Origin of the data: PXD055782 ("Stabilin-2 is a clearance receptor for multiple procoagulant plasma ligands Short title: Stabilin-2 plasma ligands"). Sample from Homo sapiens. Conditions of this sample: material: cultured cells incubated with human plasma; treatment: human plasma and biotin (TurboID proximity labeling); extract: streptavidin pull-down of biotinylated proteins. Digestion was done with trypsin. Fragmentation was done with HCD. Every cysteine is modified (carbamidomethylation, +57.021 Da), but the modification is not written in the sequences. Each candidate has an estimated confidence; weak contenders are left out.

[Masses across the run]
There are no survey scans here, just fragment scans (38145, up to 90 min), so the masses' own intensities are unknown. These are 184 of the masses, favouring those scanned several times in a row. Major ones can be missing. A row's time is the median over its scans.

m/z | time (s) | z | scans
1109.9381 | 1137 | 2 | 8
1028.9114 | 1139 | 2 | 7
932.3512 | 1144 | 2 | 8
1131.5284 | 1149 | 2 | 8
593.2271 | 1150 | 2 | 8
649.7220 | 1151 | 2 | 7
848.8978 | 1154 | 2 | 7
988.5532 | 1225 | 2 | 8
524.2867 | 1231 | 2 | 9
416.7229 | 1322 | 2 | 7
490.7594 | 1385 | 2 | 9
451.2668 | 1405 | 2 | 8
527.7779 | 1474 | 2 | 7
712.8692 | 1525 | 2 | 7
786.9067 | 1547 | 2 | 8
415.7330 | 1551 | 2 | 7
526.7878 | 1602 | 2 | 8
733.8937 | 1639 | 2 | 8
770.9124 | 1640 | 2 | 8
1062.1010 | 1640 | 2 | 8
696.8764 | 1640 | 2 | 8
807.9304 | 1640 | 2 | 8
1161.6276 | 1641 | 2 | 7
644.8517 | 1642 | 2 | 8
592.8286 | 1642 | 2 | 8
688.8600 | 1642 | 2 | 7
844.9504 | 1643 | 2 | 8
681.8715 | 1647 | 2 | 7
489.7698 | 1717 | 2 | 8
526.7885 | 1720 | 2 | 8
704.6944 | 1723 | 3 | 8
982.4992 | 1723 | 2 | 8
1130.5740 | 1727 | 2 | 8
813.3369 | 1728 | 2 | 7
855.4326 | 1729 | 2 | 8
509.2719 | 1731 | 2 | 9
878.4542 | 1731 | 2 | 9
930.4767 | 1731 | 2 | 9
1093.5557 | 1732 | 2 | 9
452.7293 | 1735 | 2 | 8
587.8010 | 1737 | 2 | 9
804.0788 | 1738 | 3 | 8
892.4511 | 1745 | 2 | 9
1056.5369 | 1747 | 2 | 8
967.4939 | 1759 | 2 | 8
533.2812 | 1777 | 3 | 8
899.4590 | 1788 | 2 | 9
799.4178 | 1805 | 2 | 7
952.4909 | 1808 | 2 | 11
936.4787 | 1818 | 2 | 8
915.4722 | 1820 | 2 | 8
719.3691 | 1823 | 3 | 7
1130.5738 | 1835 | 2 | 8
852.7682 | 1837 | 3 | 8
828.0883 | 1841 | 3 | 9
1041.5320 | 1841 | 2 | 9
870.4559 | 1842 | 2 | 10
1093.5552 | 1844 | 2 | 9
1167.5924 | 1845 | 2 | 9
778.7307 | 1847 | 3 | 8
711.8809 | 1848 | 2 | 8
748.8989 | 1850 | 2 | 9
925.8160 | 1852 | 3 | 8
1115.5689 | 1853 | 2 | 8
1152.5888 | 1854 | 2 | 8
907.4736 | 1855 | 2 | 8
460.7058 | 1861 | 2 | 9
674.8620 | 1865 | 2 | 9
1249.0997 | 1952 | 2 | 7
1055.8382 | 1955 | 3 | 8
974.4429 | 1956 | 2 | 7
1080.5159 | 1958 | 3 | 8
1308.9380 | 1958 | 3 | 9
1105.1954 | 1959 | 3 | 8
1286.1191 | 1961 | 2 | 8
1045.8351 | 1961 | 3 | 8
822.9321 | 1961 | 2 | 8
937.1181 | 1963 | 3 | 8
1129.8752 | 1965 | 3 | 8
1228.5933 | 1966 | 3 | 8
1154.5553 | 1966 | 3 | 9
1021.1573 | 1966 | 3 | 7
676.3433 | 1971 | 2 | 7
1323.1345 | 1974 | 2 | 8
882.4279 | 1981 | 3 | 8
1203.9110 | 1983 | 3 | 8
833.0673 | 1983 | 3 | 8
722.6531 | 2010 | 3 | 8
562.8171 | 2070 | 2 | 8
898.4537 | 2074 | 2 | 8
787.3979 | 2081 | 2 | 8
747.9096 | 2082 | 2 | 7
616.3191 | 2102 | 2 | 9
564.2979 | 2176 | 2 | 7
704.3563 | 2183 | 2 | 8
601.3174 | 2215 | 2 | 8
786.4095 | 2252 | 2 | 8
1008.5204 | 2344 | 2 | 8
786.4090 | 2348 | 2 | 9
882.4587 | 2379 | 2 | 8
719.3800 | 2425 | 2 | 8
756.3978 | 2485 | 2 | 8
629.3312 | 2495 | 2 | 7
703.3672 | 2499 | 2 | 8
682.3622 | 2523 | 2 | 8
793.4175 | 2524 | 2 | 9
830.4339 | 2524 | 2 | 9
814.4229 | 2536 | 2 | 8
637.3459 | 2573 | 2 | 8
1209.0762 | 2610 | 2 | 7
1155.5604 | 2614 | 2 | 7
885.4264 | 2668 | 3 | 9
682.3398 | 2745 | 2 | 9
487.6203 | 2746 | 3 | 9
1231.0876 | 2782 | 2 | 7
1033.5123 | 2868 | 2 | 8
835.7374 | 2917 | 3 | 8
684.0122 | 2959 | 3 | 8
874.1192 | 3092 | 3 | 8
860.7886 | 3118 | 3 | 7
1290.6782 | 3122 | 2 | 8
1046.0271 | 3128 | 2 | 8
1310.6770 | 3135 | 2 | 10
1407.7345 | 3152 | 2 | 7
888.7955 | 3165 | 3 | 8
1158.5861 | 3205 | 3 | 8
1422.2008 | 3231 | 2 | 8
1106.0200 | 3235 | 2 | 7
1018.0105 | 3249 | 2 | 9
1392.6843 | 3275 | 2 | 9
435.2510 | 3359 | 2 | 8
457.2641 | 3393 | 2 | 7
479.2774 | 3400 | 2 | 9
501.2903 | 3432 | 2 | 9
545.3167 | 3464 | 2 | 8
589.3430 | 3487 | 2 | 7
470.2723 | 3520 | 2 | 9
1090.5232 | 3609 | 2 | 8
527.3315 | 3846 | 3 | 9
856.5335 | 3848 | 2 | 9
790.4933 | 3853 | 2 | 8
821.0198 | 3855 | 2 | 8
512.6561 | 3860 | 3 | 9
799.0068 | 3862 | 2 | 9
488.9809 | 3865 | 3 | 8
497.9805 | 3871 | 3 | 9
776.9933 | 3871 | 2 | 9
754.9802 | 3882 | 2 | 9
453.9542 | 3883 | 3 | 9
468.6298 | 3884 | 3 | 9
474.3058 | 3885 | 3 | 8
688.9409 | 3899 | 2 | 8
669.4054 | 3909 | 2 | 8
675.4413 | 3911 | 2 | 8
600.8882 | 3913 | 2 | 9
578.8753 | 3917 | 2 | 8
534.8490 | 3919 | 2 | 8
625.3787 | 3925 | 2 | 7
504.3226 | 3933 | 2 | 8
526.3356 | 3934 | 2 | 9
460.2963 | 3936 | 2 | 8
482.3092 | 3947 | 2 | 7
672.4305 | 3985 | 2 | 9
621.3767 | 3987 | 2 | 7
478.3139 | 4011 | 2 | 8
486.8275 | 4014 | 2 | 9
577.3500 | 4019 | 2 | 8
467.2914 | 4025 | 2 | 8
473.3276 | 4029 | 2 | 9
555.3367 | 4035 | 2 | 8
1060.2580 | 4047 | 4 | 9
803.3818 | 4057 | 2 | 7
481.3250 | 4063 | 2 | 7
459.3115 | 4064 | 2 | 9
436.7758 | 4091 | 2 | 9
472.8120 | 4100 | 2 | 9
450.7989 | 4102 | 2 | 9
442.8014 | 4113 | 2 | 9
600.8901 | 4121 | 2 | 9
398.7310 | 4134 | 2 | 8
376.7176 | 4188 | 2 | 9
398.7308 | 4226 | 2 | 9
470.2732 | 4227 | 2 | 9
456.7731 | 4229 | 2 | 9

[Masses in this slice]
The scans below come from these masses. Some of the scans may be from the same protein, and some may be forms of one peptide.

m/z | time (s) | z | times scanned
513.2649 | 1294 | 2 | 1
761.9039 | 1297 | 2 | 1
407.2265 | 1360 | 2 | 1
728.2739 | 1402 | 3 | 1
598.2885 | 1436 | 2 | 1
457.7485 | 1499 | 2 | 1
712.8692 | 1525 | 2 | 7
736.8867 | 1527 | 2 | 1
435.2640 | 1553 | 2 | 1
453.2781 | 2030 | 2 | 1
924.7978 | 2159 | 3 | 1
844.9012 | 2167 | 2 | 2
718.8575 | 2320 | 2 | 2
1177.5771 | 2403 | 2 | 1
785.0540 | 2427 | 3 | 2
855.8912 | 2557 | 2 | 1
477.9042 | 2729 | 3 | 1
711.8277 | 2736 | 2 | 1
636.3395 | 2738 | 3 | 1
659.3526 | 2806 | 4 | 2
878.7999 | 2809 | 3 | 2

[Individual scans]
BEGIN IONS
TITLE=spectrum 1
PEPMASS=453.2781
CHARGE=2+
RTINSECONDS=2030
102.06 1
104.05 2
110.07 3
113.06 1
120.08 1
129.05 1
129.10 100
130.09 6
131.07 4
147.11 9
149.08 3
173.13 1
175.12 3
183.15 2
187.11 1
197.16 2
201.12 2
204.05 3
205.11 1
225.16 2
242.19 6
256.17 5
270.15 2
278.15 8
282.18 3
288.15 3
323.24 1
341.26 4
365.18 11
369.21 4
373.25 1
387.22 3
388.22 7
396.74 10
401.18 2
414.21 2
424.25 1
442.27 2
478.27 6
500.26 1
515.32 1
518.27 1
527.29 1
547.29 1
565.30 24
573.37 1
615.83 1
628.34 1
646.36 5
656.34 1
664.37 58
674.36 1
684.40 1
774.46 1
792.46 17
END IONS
Top candidate: IKVSLSMK 99%
From: Zinc finger CCHC domain-containing protein 17 (ZCCHC17, Q9NP64)
Peaks accounted for: 104.05 -> M immonium, 129.10 -> y1-H2O, 130.09 -> y1-NH3, 147.11 -> y1, 173.13 -> int. SL-CO, 201.12 -> int. SL, 225.16 -> b2-NH3, 242.19 -> b2, 270.15 -> int. SLS-H2O, 278.15 -> y2, 288.15 -> int. SLS, 323.24 -> b3-H2O, 341.26 -> b3, 365.18 -> y3, 387.22 -> int. VSLS, 388.22 -> y7-NH3^2, 396.74 -> y7^2, 478.27 -> y4, 547.29 -> y5-H2O, 565.30 -> y5, 646.36 -> y6-H2O, 664.37 -> y6, 774.46 -> y7-H2O, 792.46 -> y7

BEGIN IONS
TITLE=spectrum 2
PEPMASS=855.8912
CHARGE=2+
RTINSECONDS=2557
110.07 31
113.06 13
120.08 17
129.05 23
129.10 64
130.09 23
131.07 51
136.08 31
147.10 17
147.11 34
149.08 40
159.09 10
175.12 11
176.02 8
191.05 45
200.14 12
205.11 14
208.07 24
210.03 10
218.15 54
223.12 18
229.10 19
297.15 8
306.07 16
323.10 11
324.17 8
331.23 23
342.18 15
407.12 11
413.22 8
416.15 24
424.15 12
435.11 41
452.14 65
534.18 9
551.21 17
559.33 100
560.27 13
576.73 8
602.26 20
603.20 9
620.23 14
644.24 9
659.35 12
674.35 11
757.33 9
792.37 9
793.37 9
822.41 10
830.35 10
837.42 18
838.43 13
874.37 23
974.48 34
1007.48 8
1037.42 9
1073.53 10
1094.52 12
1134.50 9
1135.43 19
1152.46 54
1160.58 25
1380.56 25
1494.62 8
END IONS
Top candidate: QGDEVSVHYDPMIAK, carrying a sodium ion in place of a proton (+21.982 Da) at an undetermined site 90%
From: Methylcrotonoyl-CoA carboxylase subunit alpha, mitochondrial (MCCC1, Q96RQ3)
Peaks accounted for: 110.07 -> H immonium, 129.10 -> y1-H2O, 130.09 -> y1-NH3, 136.08 -> Y immonium, 147.11 -> y1, 200.14 -> y2-H2O, 218.15 -> y2, 229.10 -> int. PM, 306.07 -> b3-NH3, 323.10 -> b3, 324.17 -> int. SVH, 331.23 -> y3, 342.18 -> int. PMI, 413.22 -> int. PMIA, 416.15 -> int. HYD, 424.15 -> a4, 435.11 -> b4-NH3, 452.14 -> b4, 534.18 -> b5-NH3, 551.21 -> b5, 559.33 -> y5, 576.73 -> b10^2, 620.23 -> b6-H2O, 674.35 -> y6, 837.42 -> y7, 874.37 -> b8, 974.48 -> y8, 1037.42 -> b9, 1073.53 -> y9, 1135.43 -> b10-NH3, 1152.46 -> b10, 1160.58 -> y10, 1380.56 -> b12

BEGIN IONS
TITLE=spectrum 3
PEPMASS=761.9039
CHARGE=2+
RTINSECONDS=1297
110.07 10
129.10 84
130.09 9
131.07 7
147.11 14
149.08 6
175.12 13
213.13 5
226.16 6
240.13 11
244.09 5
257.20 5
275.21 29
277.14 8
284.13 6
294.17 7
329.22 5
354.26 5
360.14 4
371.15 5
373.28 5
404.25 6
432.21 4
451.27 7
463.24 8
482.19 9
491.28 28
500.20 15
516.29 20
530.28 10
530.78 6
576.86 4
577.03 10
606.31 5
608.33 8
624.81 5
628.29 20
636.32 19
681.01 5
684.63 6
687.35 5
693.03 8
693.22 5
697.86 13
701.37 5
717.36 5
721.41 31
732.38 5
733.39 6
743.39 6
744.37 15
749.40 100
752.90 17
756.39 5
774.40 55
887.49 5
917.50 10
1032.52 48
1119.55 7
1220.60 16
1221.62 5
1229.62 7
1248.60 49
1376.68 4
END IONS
Top candidate: HRENVIPADSEKK 99%
From: Serine/threonine-protein kinase/endoribonuclease IRE1 (ERN1, O75460)
Peaks accounted for: 110.07 -> H immonium, 129.10 -> y1-H2O, 130.09 -> y1-NH3, 147.11 -> y1, 244.09 -> int. EN, 257.20 -> y2-H2O, 275.21 -> y2, 277.14 -> b2-NH3, 284.13 -> int. PAD, 294.17 -> b2, 371.15 -> int. PADS, 404.25 -> y3, 491.28 -> y4, 500.20 -> int. PADSE, 606.31 -> y5, 608.33 -> a5, 624.81 -> b11^2, 628.29 -> int. PADSEK, 636.32 -> b5, 721.41 -> a6, 732.38 -> b6-NH3, 749.40 -> b6, 752.90 -> prec-H2O^2, 756.39 -> y7-H2O, 774.40 -> y7, 887.49 -> y8, 917.50 -> b8, 1032.52 -> b9, 1119.55 -> b10, 1220.60 -> a11, 1229.62 -> y11, 1248.60 -> b11, 1376.68 -> b12

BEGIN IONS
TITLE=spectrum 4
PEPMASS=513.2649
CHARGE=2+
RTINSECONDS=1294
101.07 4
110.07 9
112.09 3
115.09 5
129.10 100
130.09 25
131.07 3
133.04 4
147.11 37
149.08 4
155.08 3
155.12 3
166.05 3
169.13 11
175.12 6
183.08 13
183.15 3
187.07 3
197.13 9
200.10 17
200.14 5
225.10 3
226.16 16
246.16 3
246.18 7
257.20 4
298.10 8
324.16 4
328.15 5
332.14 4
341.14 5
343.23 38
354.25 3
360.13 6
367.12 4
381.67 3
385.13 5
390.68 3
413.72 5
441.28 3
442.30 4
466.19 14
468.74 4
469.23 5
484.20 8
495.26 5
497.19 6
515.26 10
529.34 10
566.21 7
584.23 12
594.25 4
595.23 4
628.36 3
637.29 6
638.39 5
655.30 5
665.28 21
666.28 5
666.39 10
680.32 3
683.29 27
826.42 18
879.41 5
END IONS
Top candidate: AQCHSVPVK 99%
From: Tissue-type plasminogen activator (PLAT, P00750)
Peaks accounted for: 101.07 -> Q immonium, 110.07 -> H immonium, 129.10 -> y1-H2O, 130.09 -> y1-NH3, 133.04 -> C(cam) immonium, 147.11 -> y1, 169.13 -> int. VP-CO, 183.08 -> b2-NH3, 197.13 -> int. VP, 200.10 -> b2, 225.10 -> int. HS, 246.18 -> y2, 298.10 -> int. CH, 324.16 -> int. HSV, 332.14 -> a3, 343.23 -> y3, 360.13 -> b3, 367.12 -> int. CHS-H2O, 381.67 -> b7-H2O^2, 385.13 -> int. CHS, 390.68 -> b7^2, 413.72 -> y7^2, 442.30 -> y4, 468.74 -> y8-H2O^2, 484.20 -> int. CHSV, 497.19 -> b4, 529.34 -> y5, 566.21 -> b5-H2O, 584.23 -> b5, 655.30 -> a6, 665.28 -> b6-H2O, 666.39 -> y6, 683.29 -> b6, 826.42 -> y7, 879.41 -> b8

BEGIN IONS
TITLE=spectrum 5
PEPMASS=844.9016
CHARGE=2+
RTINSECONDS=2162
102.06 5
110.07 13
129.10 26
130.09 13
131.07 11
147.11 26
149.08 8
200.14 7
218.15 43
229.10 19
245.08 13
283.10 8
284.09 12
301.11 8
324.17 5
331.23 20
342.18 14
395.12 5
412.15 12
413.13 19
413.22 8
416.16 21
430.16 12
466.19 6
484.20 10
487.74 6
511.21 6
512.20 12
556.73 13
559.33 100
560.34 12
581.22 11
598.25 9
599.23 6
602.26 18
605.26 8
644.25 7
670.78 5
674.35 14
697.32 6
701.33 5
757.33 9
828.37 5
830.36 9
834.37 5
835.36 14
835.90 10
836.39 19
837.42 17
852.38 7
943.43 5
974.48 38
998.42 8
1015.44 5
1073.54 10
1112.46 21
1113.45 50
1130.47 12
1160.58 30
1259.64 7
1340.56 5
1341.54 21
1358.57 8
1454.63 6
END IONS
Compared with scan 2, this peptide measures about 21.98 Da lighter. The peaks in common include that scan's y2, y3, y5, y6, y7, y8, y9 and y10. Shifted by that mass: scan 2's b3 to 301.11, b4 to 430.16, b8 to 852.38, b9 to 1015.44, b10 to 1130.47.
Top candidate: QGDEVSVHYDPMIAK 99%
From: Methylcrotonoyl-CoA carboxylase subunit alpha, mitochondrial (MCCC1, Q96RQ3)
Peaks accounted for: 102.06 -> E immonium, 110.07 -> H immonium, 129.10 -> y1-H2O, 130.09 -> y1-NH3, 147.11 -> y1, 200.14 -> y2-H2O, 218.15 -> y2, 229.10 -> int. PM, 245.08 -> int. DE, 283.10 -> b3-H2O, 284.09 -> b3-NH3, 301.11 -> b3, 324.17 -> int. SVH, 331.23 -> y3, 342.18 -> int. PMI, 412.15 -> b4-H2O, 413.13 -> b4-NH3, 413.22 -> int. PMIA, 416.16 -> int. HYD, 430.16 -> b4, 487.74 -> y8^2, 511.21 -> b5-H2O, 512.20 -> b5-NH3, 556.73 -> b10-H2O^2, 559.33 -> y5, 598.25 -> b6-H2O, 599.23 -> b6-NH3, 605.26 -> b11-H2O^2, 670.78 -> b12-H2O^2, 674.35 -> y6, 697.32 -> b7-H2O, 834.37 -> b8-H2O, 835.36 -> b8-NH3, 835.90 -> prec-H2O^2, 836.39 -> prec-NH3^2, 837.42 -> y7, 852.38 -> b8, 974.48 -> y8, 998.42 -> b9-NH3, 1015.44 -> b9, 1073.54 -> y9, 1112.46 -> b10-H2O, 1113.45 -> b10-NH3, 1130.47 -> b10, 1160.58 -> y10, 1259.64 -> y11, 1340.56 -> b12-H2O, 1341.54 -> b12-NH3, 1358.57 -> b12, 1454.63 -> b13-NH3

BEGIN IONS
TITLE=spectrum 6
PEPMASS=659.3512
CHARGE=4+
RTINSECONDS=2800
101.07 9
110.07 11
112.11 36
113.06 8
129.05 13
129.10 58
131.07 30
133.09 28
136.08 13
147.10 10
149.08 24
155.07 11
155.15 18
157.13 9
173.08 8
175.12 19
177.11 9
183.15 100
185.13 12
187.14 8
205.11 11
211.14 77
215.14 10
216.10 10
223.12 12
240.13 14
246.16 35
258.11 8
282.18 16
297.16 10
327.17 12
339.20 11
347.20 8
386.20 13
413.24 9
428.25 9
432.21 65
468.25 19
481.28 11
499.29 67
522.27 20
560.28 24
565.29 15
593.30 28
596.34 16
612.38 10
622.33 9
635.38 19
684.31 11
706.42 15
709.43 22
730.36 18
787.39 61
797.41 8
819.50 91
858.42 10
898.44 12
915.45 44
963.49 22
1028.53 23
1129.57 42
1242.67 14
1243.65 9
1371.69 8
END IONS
Top candidate: (+26.02)-IAAGEKIPLSQEEITLQGHAFEAR 90%
From: Methylcrotonoyl-CoA carboxylase subunit alpha, mitochondrial (MCCC1, Q96RQ3)
Peaks accounted for: 101.07 -> Q immonium, 110.07 -> H immonium, 112.11 -> a1, 175.12 -> y1, 183.15 -> a2, 187.14 -> int. IT-CO, 211.14 -> b2, 215.14 -> int. IT, 216.10 -> int. SQ, 246.16 -> y2, 258.11 -> int. QE, 282.18 -> b3, 297.16 -> y5^2, 339.20 -> b4, 386.20 -> int. AGEK, 428.25 -> int. GEKI, 468.25 -> b5, 522.27 -> y4, 565.29 -> y10^2, 593.30 -> y5, 596.34 -> b6, 709.43 -> b7, 730.36 -> y6, 787.39 -> y7, 858.42 -> y15^2, 915.45 -> y8, 963.49 -> y17^2, 1028.53 -> y9, 1129.57 -> y10, 1242.67 -> y11, 1371.69 -> y12

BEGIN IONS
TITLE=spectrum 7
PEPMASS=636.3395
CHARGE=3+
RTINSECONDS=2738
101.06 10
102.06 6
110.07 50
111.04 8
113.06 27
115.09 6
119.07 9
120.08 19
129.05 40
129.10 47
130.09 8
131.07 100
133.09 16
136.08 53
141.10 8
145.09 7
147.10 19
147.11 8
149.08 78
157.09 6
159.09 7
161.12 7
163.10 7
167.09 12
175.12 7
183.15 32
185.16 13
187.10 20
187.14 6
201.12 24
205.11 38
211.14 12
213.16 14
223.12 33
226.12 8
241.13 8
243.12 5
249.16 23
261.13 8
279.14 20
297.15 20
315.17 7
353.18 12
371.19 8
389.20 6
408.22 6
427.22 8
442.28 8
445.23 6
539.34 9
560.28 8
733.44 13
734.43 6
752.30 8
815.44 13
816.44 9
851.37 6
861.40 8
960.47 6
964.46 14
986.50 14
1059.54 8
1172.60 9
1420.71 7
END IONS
Top candidate: IYPITFSVGNPQEWKK 90%
From: Glucoside xylosyltransferase 2 (GXYLT2, A0PJZ3)
Peaks accounted for: 102.06 -> E immonium, 120.08 -> F immonium, 129.10 -> y1-H2O, 130.09 -> y1-NH3, 136.08 -> Y immonium, 147.11 -> y1, 159.09 -> W immonium, 249.16 -> a2, 408.22 -> y6^2, 815.44 -> y6, 986.50 -> y8, 1172.60 -> y10, 1420.71 -> y12

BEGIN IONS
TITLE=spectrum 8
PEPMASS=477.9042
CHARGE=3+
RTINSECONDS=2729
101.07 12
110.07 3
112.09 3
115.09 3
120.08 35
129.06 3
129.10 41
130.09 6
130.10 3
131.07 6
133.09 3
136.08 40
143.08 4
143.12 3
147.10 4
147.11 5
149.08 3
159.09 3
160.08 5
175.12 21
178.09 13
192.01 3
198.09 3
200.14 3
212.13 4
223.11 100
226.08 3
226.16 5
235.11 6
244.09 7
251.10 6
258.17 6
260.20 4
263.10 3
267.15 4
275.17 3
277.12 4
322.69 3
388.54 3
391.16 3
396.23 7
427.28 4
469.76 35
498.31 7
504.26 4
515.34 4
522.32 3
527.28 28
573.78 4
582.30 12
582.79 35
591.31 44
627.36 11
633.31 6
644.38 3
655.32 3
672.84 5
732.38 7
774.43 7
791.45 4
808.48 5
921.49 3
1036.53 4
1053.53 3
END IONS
Top candidate: SYQDFFEAIRR 99%
From: Cyclic AMP-dependent transcription factor ATF-6 alpha (ATF6, P18850)
Peaks accounted for: 101.07 -> Q immonium, 112.09 -> R-NH3 immonium, 120.08 -> F immonium, 136.08 -> Y immonium, 175.12 -> y1, 223.11 -> a2, 235.11 -> int. DF-CO, 244.09 -> int. QD, 251.10 -> b2, 258.17 -> y4^2, 263.10 -> int. DF, 277.12 -> int. FE, 322.69 -> y5^2, 391.16 -> int. QDF, 396.23 -> y6^2, 427.28 -> y3-NH3, 469.76 -> y7^2, 498.31 -> y4-NH3, 515.34 -> y4, 527.28 -> y8^2, 582.30 -> y9-H2O^2, 582.79 -> y9-NH3^2, 591.31 -> y9^2, 627.36 -> y5-NH3, 644.38 -> y5, 672.84 -> y10^2, 774.43 -> y6-NH3, 791.45 -> y6, 921.49 -> y7-NH3, 1036.53 -> y8-NH3

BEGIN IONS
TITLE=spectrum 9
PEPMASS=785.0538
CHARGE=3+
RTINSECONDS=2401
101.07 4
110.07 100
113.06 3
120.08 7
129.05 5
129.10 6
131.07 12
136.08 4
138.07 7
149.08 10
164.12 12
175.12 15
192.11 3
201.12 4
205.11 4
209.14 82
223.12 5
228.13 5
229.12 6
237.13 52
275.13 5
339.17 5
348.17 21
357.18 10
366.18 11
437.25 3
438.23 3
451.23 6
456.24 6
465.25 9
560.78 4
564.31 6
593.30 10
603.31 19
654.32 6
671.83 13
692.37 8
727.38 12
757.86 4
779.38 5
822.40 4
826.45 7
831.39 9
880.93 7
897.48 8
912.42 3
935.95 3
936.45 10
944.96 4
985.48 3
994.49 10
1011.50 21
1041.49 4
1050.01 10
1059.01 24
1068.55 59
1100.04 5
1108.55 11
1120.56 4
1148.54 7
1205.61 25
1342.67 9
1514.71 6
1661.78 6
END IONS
Top candidate: HVEVQVFGDHHGNAVYLFER 99%
From: Methylcrotonoyl-CoA carboxylase subunit alpha, mitochondrial (MCCC1, Q96RQ3)
Peaks accounted for: 101.07 -> Q immonium, 110.07 -> H immonium, 120.08 -> F immonium, 136.08 -> Y immonium, 175.12 -> y1, 201.12 -> int. VE-CO, 209.14 -> a2, 228.13 -> int. VQ, 229.12 -> int. VE, 237.13 -> b2, 275.13 -> int. HH, 339.17 -> int. EVQ-H2O, 348.17 -> b3-H2O, 357.18 -> int. EVQ, 366.18 -> b3, 437.25 -> a4, 451.23 -> y3, 456.24 -> int. VEVQ, 465.25 -> b4, 564.31 -> y4, 593.30 -> b5, 603.31 -> y10^2, 671.83 -> y11^2, 692.37 -> b6, 727.38 -> y5, 757.86 -> y13^2, 779.38 -> prec-NH3^3, 826.45 -> y6, 831.39 -> y14^2, 880.93 -> y15^2, 897.48 -> y7, 935.95 -> y16-H2O^2, 936.45 -> y16-NH3^2, 944.96 -> y16^2, 985.48 -> y17-H2O^2, 994.49 -> y17^2, 1050.01 -> y18-H2O^2, 1059.01 -> y18^2, 1068.55 -> y9, 1100.04 -> y19-NH3^2, 1108.55 -> y19^2, 1120.56 -> a10, 1148.54 -> b10, 1205.61 -> y10, 1342.67 -> y11, 1514.71 -> y13, 1661.78 -> y14

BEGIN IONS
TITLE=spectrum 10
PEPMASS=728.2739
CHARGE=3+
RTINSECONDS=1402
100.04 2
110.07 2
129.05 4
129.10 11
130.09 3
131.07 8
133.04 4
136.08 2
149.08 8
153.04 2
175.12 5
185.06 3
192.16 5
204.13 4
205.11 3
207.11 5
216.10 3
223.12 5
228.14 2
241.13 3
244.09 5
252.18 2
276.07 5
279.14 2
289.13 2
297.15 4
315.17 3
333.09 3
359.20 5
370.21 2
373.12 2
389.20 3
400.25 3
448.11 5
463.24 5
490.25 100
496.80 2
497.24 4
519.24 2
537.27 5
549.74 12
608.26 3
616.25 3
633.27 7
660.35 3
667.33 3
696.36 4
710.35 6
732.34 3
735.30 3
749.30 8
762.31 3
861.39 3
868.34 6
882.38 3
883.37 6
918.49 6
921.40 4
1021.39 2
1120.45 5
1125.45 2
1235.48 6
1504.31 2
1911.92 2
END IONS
Top candidate: CDGDPDCKDGSDEVNCPSR 99%
From: Very low-density lipoprotein receptor (VLDLR, P98155)
Peaks accounted for: 133.04 -> a1, 175.12 -> y1, 276.07 -> b2, 333.09 -> b3, 359.20 -> y3, 448.11 -> b4, 519.24 -> y4, 616.25 -> y5-NH3, 633.27 -> y5, 732.34 -> y6, 762.31 -> y13^2, 861.39 -> y7, 868.34 -> y15^2, 1120.45 -> y10, 1235.48 -> y11

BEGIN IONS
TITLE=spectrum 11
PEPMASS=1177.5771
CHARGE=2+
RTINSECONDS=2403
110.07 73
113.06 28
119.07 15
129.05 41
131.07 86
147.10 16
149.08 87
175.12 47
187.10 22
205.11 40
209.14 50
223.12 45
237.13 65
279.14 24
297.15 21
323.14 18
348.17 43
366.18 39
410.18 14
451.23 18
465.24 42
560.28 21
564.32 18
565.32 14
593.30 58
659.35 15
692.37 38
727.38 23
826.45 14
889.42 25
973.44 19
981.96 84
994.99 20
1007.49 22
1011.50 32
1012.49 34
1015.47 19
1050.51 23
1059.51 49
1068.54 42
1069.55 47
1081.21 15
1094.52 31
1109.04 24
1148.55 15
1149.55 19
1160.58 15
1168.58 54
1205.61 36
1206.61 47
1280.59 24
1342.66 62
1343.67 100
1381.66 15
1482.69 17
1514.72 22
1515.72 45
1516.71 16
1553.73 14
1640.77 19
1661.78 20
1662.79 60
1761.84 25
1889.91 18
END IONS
Top candidate: HVEVQVFGDHHGNAVYLFER isolated at M+1 35% or HVEVQVFGDHHGN(+0.98)AVYLFER 25%
Either deamidation, or the instrument picked a heavier isotope.
From: Methylcrotonoyl-CoA carboxylase subunit alpha, mitochondrial (MCCC1, Q96RQ3), if the peptide is right
Fragments explained for the leading candidate: 110.07 -> H immonium, 175.12 -> y1, 209.14 -> a2, 237.13 -> b2, 348.17 -> b3-H2O, 366.18 -> b3, 451.23 -> y3, 465.24 -> b4, 564.32 -> y4, 593.30 -> b5, 692.37 -> b6, 727.38 -> y5, 826.45 -> y6, 1011.50 -> b9, 1012.49 -> b9+i, 1050.51 -> y18-NH3^2, 1068.54 -> y9, 1069.55 -> y9+i, 1148.55 -> b10, 1149.55 -> b10+i, 1168.58 -> prec-NH3^2, 1205.61 -> y10, 1206.61 -> y10+i, 1342.66 -> y11, 1343.67 -> y11+i, 1514.72 -> y13, 1515.72 -> y13+i, 1661.78 -> y14, 1662.79 -> y14+i

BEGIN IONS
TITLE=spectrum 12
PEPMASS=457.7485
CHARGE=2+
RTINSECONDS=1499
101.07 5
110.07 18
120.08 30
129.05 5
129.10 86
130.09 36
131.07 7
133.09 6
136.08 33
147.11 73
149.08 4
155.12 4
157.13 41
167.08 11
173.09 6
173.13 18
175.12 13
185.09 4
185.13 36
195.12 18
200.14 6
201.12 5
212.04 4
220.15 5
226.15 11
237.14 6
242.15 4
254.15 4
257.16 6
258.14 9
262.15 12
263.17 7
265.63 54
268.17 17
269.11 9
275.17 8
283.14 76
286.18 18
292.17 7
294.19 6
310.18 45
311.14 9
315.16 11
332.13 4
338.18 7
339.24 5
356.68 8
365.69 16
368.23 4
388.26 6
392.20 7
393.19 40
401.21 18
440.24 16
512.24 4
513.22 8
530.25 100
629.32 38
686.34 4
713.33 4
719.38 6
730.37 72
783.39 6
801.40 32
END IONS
Top candidate: LATVHMSR 99%
From: Putative lipid scramblase CLPTM1 (CLPTM1, O96005)
Peaks accounted for: 110.07 -> H immonium, 157.13 -> a2, 173.09 -> int. AT, 173.13 -> int. TV-CO, 175.12 -> y1, 185.13 -> b2, 201.12 -> int. TV, 237.14 -> int. VH, 262.15 -> y2, 265.63 -> y4^2, 268.17 -> b3-H2O, 269.11 -> int. HM, 286.18 -> b3, 315.16 -> y5^2, 338.18 -> int. TVH, 356.68 -> y6-H2O^2, 365.69 -> y6^2, 392.20 -> y7-H2O^2, 393.19 -> y3, 401.21 -> y7^2, 512.24 -> y4-H2O, 513.22 -> y4-NH3, 530.25 -> y4, 629.32 -> y5, 713.33 -> y6-NH3, 730.37 -> y6, 783.39 -> y7-H2O, 801.40 -> y7

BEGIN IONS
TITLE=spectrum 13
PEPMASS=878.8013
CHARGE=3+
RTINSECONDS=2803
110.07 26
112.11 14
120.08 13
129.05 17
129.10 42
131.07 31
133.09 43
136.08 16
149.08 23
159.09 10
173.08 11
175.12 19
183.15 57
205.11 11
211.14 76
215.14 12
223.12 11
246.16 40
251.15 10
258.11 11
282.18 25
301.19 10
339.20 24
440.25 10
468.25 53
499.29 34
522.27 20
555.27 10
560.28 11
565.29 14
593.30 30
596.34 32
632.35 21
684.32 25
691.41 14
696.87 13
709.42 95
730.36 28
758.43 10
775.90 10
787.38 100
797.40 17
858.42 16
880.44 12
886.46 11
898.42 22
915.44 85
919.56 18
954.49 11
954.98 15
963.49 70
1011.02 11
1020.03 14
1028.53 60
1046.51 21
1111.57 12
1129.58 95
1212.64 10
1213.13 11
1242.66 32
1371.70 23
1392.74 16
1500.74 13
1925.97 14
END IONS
The same neutral mass as scan 6, in a different charge state and at about the same time. The peaks in common include that scan's y8, y9, y10, y10^2, y11, y12, y15^2 and y17^2.
Top candidate: (+26.02)-IAAGEKIPLSQEEITLQGHAFEAR 90%
From: Methylcrotonoyl-CoA carboxylase subunit alpha, mitochondrial (MCCC1, Q96RQ3)
Peaks accounted for: 110.07 -> H immonium, 112.11 -> a1, 120.08 -> F immonium, 175.12 -> y1, 183.15 -> a2, 211.14 -> b2, 215.14 -> int. IT, 246.16 -> y2, 258.11 -> int. QE, 282.18 -> b3, 339.20 -> b4, 440.25 -> a5, 468.25 -> b5, 522.27 -> y4, 555.27 -> int. PLSQE, 565.29 -> y10^2, 593.30 -> y5, 596.34 -> b6, 632.35 -> b12^2, 684.32 -> int. PLSQEE, 691.41 -> b7-H2O, 696.87 -> b13^2, 709.42 -> b7, 730.36 -> y6, 787.38 -> y7, 858.42 -> y15^2, 898.42 -> y8-NH3, 915.44 -> y8, 919.56 -> b9, 954.49 -> y17-H2O^2, 954.98 -> y17-NH3^2, 963.49 -> y17^2, 1011.02 -> y18-H2O^2, 1020.03 -> y18^2, 1028.53 -> y9, 1111.57 -> y10-H2O, 1129.58 -> y10, 1242.66 -> y11, 1371.70 -> y12, 1392.74 -> b13, 1500.74 -> y13, 1925.97 -> y17

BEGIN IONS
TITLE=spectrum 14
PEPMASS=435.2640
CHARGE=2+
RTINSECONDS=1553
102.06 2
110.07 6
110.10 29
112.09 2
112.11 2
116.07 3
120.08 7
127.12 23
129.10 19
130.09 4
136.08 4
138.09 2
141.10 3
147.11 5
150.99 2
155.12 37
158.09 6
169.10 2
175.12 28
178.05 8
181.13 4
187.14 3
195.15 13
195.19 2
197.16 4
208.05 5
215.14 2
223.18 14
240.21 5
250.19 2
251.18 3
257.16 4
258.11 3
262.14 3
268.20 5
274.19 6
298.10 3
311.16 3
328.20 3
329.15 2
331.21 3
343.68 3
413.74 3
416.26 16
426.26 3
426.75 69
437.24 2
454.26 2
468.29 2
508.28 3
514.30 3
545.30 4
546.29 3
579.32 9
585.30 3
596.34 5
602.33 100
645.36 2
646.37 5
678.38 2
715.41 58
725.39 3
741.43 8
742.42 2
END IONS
Top candidate: (+26.02)-KLGEAAVR 90%
From: Methylcrotonoyl-CoA carboxylase subunit alpha, mitochondrial (MCCC1, Q96RQ3)
Peaks accounted for: 102.06 -> E immonium, 112.09 -> R-NH3 immonium, 127.12 -> a1, 155.12 -> b1, 158.09 -> y1-NH3, 175.12 -> y1, 240.21 -> a2, 250.19 -> b2-H2O, 251.18 -> b2-NH3, 257.16 -> y2-NH3, 258.11 -> int. GEA, 268.20 -> b2, 274.19 -> y2, 328.20 -> y3-NH3, 329.15 -> int. GEAA, 416.26 -> y4, 426.26 -> prec-H2O^2, 426.75 -> prec-NH3^2, 437.24 -> b4-NH3, 454.26 -> b4, 508.28 -> b5-NH3, 545.30 -> y5, 579.32 -> b6-NH3, 585.30 -> y6-NH3, 596.34 -> b6, 602.33 -> y6, 678.38 -> b7-NH3, 715.41 -> y7

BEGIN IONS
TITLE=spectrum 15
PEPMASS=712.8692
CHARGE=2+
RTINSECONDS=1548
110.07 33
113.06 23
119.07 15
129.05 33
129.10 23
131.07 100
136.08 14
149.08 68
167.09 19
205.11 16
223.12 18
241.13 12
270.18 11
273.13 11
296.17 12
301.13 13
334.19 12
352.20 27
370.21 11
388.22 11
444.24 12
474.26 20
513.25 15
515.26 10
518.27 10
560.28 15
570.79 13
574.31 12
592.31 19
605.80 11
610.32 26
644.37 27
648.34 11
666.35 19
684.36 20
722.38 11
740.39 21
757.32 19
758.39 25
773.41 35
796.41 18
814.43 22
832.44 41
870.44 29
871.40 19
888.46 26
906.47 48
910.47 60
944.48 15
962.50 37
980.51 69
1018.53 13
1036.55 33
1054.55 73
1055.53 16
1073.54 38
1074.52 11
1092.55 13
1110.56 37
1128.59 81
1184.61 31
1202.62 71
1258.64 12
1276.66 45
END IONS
Top candidate: LTHYHEGLPTTR 95%
From: Procollagen-lysine,2-oxoglutarate 5-dioxygenase 1 (PLOD1, Q02809)
Peaks accounted for: 110.07 -> H immonium, 136.08 -> Y immonium, 334.19 -> b3-H2O, 352.20 -> b3, 474.26 -> y4, 515.26 -> b4, 605.80 -> y10^2, 644.37 -> y6, 773.41 -> y7, 910.47 -> y8, 1055.53 -> y9-H2O, 1073.54 -> y9

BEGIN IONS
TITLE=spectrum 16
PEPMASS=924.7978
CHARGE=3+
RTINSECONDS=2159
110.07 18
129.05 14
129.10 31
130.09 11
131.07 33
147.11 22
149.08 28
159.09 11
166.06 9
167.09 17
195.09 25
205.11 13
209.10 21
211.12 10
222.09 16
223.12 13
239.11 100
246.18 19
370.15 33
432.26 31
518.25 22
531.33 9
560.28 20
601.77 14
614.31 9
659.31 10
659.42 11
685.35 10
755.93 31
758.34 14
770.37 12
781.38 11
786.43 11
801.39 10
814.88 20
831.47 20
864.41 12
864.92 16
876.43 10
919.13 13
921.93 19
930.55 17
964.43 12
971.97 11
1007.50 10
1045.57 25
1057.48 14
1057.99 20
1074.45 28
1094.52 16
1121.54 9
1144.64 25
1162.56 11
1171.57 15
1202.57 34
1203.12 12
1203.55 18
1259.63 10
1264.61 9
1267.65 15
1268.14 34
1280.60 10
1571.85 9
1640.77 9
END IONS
Top candidate: THMSSCRVDKPSEIVDVGDKVWVK 99%
From: Zinc finger CCHC domain-containing protein 17 (ZCCHC17, Q9NP64)
Peaks accounted for: 110.07 -> H immonium, 129.10 -> y1-H2O, 130.09 -> y1-NH3, 147.11 -> y1, 159.09 -> W immonium, 211.12 -> a2, 239.11 -> b2, 246.18 -> y2, 370.15 -> b3, 432.26 -> y3, 531.33 -> y4, 601.77 -> b10^2, 659.42 -> y5, 758.34 -> b13^2, 814.88 -> b14^2, 831.47 -> y7, 864.41 -> b15^2, 864.92 -> b15^2+i, 919.13 -> prec-NH3^3, 921.93 -> b16^2, 930.55 -> y8, 1045.57 -> y9, 1057.48 -> b19^2, 1057.99 -> b19^2+i, 1074.45 -> b9, 1121.54 -> b20^2, 1144.64 -> y10, 1162.56 -> b21-NH3^2, 1267.65 -> y22^2, 1268.14 -> y22^2+i

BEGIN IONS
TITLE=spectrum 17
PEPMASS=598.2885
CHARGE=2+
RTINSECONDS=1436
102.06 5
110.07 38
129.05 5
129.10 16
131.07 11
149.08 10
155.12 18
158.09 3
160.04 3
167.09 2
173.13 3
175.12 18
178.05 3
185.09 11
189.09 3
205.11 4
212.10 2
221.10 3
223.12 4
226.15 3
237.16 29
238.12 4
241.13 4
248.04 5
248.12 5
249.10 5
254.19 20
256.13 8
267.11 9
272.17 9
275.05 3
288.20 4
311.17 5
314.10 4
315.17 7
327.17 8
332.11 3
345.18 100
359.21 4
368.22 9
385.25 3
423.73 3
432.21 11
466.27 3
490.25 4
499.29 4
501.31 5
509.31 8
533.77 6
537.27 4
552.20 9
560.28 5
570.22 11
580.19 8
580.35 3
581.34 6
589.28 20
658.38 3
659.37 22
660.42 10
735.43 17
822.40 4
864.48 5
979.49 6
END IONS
Top candidate: ESDEHPNVIR 99%
From: Serine/threonine-protein kinase/endoribonuclease IRE1 (ERN1, O75460)
Peaks accounted for: 102.06 -> a1, 110.07 -> H immonium, 158.09 -> y1-NH3, 175.12 -> y1, 189.09 -> a2, 288.20 -> y2, 311.17 -> int. PNV, 314.10 -> b3-H2O, 332.11 -> b3, 368.22 -> y6^2, 423.73 -> y7-H2O^2, 490.25 -> y8^2, 501.31 -> y4, 533.77 -> y9^2, 580.19 -> b5-H2O, 581.34 -> y5-NH3, 589.28 -> prec-H2O^2, 735.43 -> y6, 864.48 -> y7, 979.49 -> y8

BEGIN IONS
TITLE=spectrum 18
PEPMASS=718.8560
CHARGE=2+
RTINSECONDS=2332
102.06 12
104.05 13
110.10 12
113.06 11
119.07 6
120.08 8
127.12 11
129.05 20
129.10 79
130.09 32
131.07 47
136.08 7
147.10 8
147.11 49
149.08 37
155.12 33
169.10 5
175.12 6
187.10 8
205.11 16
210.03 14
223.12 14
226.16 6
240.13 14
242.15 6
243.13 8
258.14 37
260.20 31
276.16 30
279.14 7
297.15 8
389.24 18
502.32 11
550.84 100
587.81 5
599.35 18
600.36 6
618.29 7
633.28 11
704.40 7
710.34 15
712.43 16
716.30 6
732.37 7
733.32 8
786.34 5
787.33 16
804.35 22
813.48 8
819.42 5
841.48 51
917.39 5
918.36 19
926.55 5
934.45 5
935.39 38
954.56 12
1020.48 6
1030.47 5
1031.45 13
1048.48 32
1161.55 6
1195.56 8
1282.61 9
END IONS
Top candidate: (+26.02)-KSFNDDAMLIEK 90%
From: Methylcrotonoyl-CoA carboxylase subunit alpha, mitochondrial (MCCC1, Q96RQ3)
Peaks accounted for: 102.06 -> E immonium, 104.05 -> M immonium, 120.08 -> F immonium, 127.12 -> a1, 129.10 -> y1-H2O, 130.09 -> y1-NH3, 147.11 -> y1, 155.12 -> b1, 242.15 -> b2, 243.13 -> int. IE, 258.14 -> y2-H2O, 276.16 -> y2, 389.24 -> y3, 502.32 -> y4, 618.29 -> b5, 633.28 -> y11-NH3^2, 704.40 -> y6, 710.34 -> prec-NH3^2, 716.30 -> b6-NH3, 733.32 -> b6, 786.34 -> b7-H2O, 787.33 -> b7-NH3, 804.35 -> b7, 819.42 -> y7, 917.39 -> b8-H2O, 918.36 -> b8-NH3, 934.45 -> y8, 935.39 -> b8, 1020.48 -> a9, 1030.47 -> b9-H2O, 1031.45 -> b9-NH3, 1048.48 -> b9, 1161.55 -> b10, 1195.56 -> y10, 1282.61 -> y11

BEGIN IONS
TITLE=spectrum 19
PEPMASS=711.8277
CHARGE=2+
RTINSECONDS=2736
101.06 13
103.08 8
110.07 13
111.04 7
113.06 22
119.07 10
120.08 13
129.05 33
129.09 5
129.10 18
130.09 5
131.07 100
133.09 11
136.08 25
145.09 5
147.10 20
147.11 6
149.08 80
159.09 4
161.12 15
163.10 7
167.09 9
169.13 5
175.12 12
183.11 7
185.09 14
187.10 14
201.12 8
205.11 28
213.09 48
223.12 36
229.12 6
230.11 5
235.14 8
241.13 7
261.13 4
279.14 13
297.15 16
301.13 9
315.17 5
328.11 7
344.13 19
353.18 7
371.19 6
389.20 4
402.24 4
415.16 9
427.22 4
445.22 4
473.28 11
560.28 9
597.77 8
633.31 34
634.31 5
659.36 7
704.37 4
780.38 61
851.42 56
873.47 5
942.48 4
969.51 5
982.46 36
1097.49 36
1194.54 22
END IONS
Top candidate: LDPDMAFCANIR 99%
From: Procollagen-lysine,2-oxoglutarate 5-dioxygenase 1 (PLOD1, Q02809)
Peaks accounted for: 120.08 -> F immonium, 175.12 -> y1, 201.12 -> a2, 229.12 -> b2, 328.11 -> int. DPD, 344.13 -> int. PDM, 402.24 -> y3, 415.16 -> int. PDMA, 473.28 -> y4, 597.77 -> y10^2, 633.31 -> y5, 780.38 -> y6, 851.42 -> y7, 982.46 -> y8, 1097.49 -> y9, 1194.54 -> y10

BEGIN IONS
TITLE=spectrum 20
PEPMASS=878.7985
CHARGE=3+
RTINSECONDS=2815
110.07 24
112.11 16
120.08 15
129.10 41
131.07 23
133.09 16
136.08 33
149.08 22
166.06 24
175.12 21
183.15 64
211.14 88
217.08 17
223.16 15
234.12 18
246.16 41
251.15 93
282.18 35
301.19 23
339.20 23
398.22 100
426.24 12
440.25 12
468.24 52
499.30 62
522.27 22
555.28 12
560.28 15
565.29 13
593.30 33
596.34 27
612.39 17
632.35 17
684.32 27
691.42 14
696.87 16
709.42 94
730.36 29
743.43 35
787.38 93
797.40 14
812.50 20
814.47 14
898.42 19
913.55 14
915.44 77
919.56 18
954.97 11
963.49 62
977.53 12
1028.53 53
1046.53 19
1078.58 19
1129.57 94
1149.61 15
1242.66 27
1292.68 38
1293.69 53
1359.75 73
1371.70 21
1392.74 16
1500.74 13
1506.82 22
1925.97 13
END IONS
The same neutral mass as scan 6, in a different charge state and at about the same time. Shared peaks include scan 6's y7, y8, y9, y10, y10^2, y11, y12 and y17^2.
Top candidate: (+26.02)-IAAGEKIPLSQEEITLQGHAFEAR 90%
From: Methylcrotonoyl-CoA carboxylase subunit alpha, mitochondrial (MCCC1, Q96RQ3)
Peaks accounted for: 110.07 -> H immonium, 112.11 -> a1, 120.08 -> F immonium, 175.12 -> y1, 183.15 -> a2, 211.14 -> b2, 246.16 -> y2, 282.18 -> b3, 339.20 -> b4, 426.24 -> int. PLSQ, 440.25 -> a5, 468.24 -> b5, 522.27 -> y4, 555.28 -> int. PLSQE, 565.29 -> y10^2, 593.30 -> y5, 596.34 -> b6, 632.35 -> b12^2, 684.32 -> int. PLSQEE, 691.42 -> b7-H2O, 696.87 -> b13^2, 709.42 -> b7, 730.36 -> y6, 787.38 -> y7, 898.42 -> y8-NH3, 915.44 -> y8, 919.56 -> b9, 954.97 -> y17-NH3^2, 963.49 -> y17^2, 1028.53 -> y9, 1129.57 -> y10, 1242.66 -> y11, 1371.70 -> y12, 1392.74 -> b13, 1500.74 -> y13, 1925.97 -> y17

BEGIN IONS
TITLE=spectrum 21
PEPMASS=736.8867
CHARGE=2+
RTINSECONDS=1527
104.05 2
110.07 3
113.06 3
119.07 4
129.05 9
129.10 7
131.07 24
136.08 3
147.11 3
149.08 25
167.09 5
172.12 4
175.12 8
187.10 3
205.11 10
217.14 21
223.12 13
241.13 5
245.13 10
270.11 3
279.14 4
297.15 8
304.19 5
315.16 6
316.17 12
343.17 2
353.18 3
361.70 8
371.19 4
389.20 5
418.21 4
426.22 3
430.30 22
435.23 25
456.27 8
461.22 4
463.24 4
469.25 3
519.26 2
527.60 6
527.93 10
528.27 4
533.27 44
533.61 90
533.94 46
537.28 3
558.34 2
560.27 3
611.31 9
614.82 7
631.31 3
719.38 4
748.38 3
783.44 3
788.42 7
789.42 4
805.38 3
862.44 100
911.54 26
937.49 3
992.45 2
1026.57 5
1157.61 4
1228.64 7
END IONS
Top candidate: MIAMDPQKRPSAK 99%
From: Serine/threonine-protein kinase/endoribonuclease IRE1 (ERN1, O75460)
Peaks accounted for: 104.05 -> M immonium, 129.10 -> y1-H2O, 147.11 -> y1, 217.14 -> a2, 245.13 -> b2, 316.17 -> b3, 456.27 -> y8^2, 558.34 -> y5, 614.82 -> y11^2, 911.54 -> y8, 1026.57 -> y9, 1157.61 -> y10, 1228.64 -> y11

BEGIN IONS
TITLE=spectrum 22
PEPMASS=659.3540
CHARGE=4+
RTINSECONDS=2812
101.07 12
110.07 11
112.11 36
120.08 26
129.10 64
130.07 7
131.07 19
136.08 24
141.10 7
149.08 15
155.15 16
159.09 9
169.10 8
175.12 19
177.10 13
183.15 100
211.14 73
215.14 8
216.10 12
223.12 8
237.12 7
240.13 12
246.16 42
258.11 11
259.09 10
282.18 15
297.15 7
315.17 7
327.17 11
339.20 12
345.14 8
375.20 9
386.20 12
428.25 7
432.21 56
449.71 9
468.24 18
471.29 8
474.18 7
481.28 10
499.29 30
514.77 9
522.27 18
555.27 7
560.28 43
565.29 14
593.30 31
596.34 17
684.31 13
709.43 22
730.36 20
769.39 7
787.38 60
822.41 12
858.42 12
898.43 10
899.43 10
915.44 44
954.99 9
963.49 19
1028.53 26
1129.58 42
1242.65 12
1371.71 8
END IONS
Same neutral mass as scan 13, at another charge and at about the same time. The peaks in common include that scan's y8, y9, y10, y10^2, y11, y12, y15^2 and y17^2.
Top candidate: (+26.02)-IAAGEKIPLSQEEITLQGHAFEAR 90%
From: Methylcrotonoyl-CoA carboxylase subunit alpha, mitochondrial (MCCC1, Q96RQ3)
Peaks accounted for: 101.07 -> Q immonium, 110.07 -> H immonium, 112.11 -> a1, 120.08 -> F immonium, 175.12 -> y1, 183.15 -> a2, 211.14 -> b2, 215.14 -> int. IT, 216.10 -> int. SQ, 246.16 -> y2, 258.11 -> int. QE, 259.09 -> int. EE, 282.18 -> b3, 297.15 -> y5^2, 315.17 -> int. GEK, 339.20 -> b4, 345.14 -> int. SQE, 375.20 -> y3, 386.20 -> int. AGEK, 428.25 -> int. GEKI, 449.71 -> y8-NH3^2, 468.24 -> b5, 474.18 -> int. SQEE, 514.77 -> y9^2, 522.27 -> y4, 555.27 -> int. PLSQE, 565.29 -> y10^2, 593.30 -> y5, 596.34 -> b6, 709.43 -> b7, 730.36 -> y6, 787.38 -> y7, 858.42 -> y15^2, 915.44 -> y8, 954.99 -> y17-NH3^2, 963.49 -> y17^2, 1028.53 -> y9, 1129.58 -> y10, 1242.65 -> y11, 1371.71 -> y12

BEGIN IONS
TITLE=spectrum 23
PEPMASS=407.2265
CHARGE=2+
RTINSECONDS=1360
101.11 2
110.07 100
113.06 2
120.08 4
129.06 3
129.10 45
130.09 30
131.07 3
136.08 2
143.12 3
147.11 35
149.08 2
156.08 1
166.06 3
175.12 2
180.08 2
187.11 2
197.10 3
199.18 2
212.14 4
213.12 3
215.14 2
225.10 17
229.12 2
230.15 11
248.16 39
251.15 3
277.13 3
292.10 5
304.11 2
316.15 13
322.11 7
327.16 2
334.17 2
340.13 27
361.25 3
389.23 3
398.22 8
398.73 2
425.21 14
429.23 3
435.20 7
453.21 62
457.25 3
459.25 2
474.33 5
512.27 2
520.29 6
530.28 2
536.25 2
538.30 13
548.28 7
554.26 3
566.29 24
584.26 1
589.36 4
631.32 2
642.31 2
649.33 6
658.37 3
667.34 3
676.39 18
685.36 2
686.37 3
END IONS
Top candidate: HSDLITK 99%
From: Acetyl-CoA carboxylase 2 (ACACB, O00763)
Peaks accounted for: 101.11 -> K immonium, 110.07 -> H immonium, 129.10 -> y1-H2O, 130.09 -> y1-NH3, 147.11 -> y1, 197.10 -> a2, 215.14 -> int. IT, 225.10 -> b2, 229.12 -> int. DL, 230.15 -> y2-H2O, 248.16 -> y2, 316.15 -> int. SDL, 322.11 -> b3-H2O, 334.17 -> b6^2, 340.13 -> b3, 361.25 -> y3, 398.22 -> prec-H2O^2, 425.21 -> a4, 429.23 -> int. SDLI, 435.20 -> b4-H2O, 453.21 -> b4, 474.33 -> y4, 538.30 -> a5, 548.28 -> b5-H2O, 566.29 -> b5, 589.36 -> y5, 649.33 -> b6-H2O, 658.37 -> y6-H2O, 667.34 -> b6, 676.39 -> y6

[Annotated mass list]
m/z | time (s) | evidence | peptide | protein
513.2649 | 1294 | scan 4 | AQCHSVPVK | PLAT
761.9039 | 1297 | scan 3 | HRENVIPADSEKK | ERN1
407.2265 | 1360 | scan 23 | HSDLITK | ACACB
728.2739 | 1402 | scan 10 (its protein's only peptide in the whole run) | CDGDPDCKDGSDEVNCPSR | VLDLR (rests on one peptide)
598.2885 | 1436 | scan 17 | ESDEHPNVIR | ERN1
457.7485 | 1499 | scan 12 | LATVHMSR | CLPTM1
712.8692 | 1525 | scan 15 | LTHYHEGLPTTR | PLOD1
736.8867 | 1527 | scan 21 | MIAMDPQKRPSAK | ERN1
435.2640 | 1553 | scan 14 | (+26.02)-KLGEAAVR | MCCC1
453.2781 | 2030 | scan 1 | IKVSLSMK | ZCCHC17
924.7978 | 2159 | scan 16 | THMSSCRVDKPSEIVDVGDKVWVK | ZCCHC17
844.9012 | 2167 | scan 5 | QGDEVSVHYDPMIAK | MCCC1
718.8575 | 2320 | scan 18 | (+26.02)-KSFNDDAMLIEK | MCCC1
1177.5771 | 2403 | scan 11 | HVEVQVFGDHHGNAVYLFER isolated at M+1 (only a guess) | MCCC1, if the peptide is right
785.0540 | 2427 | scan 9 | HVEVQVFGDHHGNAVYLFER | MCCC1
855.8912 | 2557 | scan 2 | QGDEVSVHYDPMIAK + a sodium ion in place of a proton (+21.982 Da) (site open) | MCCC1
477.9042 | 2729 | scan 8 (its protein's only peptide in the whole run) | SYQDFFEAIRR | ATF6 (rests on one peptide)
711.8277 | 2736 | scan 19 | LDPDMAFCANIR | PLOD1
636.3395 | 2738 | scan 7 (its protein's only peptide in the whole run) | IYPITFSVGNPQEWKK | GXYLT2 (rests on one peptide)
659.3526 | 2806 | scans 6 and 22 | (+26.02)-IAAGEKIPLSQEEITLQGHAFEAR | MCCC1
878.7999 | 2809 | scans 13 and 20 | (+26.02)-IAAGEKIPLSQEEITLQGHAFEAR | MCCC1

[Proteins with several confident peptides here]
- Scans 1 and 16: 2 peptides of Zinc finger CCHC domain-containing protein 17 (ZCCHC17, Q9NP64). These scans cover residues 47-70 and 81-88 of its 241 residues.
- Scans 2, 5, 6, 9, 13, 14, 18, 20 and 22: 5 peptides of Methylcrotonoyl-CoA carboxylase subunit alpha, mitochondrial (MCCC1, Q96RQ3). These scans cover residues 237-248, 255-274, 301-308, 362-385 and 422-436 of its 725 residues. Scan 11 may belong here too.
- Scans 3, 17 and 21: 3 peptides of Serine/threonine-protein kinase/endoribonuclease IRE1 (ERN1, O75460). These scans cover residues 386-398, 618-627 and 812-824 of its 977 residues.
- Scans 15 and 19: 2 peptides of Procollagen-lysine,2-oxoglutarate 5-dioxygenase 1 (PLOD1, Q02809). These scans cover residues 477-488 and 704-715 of its 727 residues.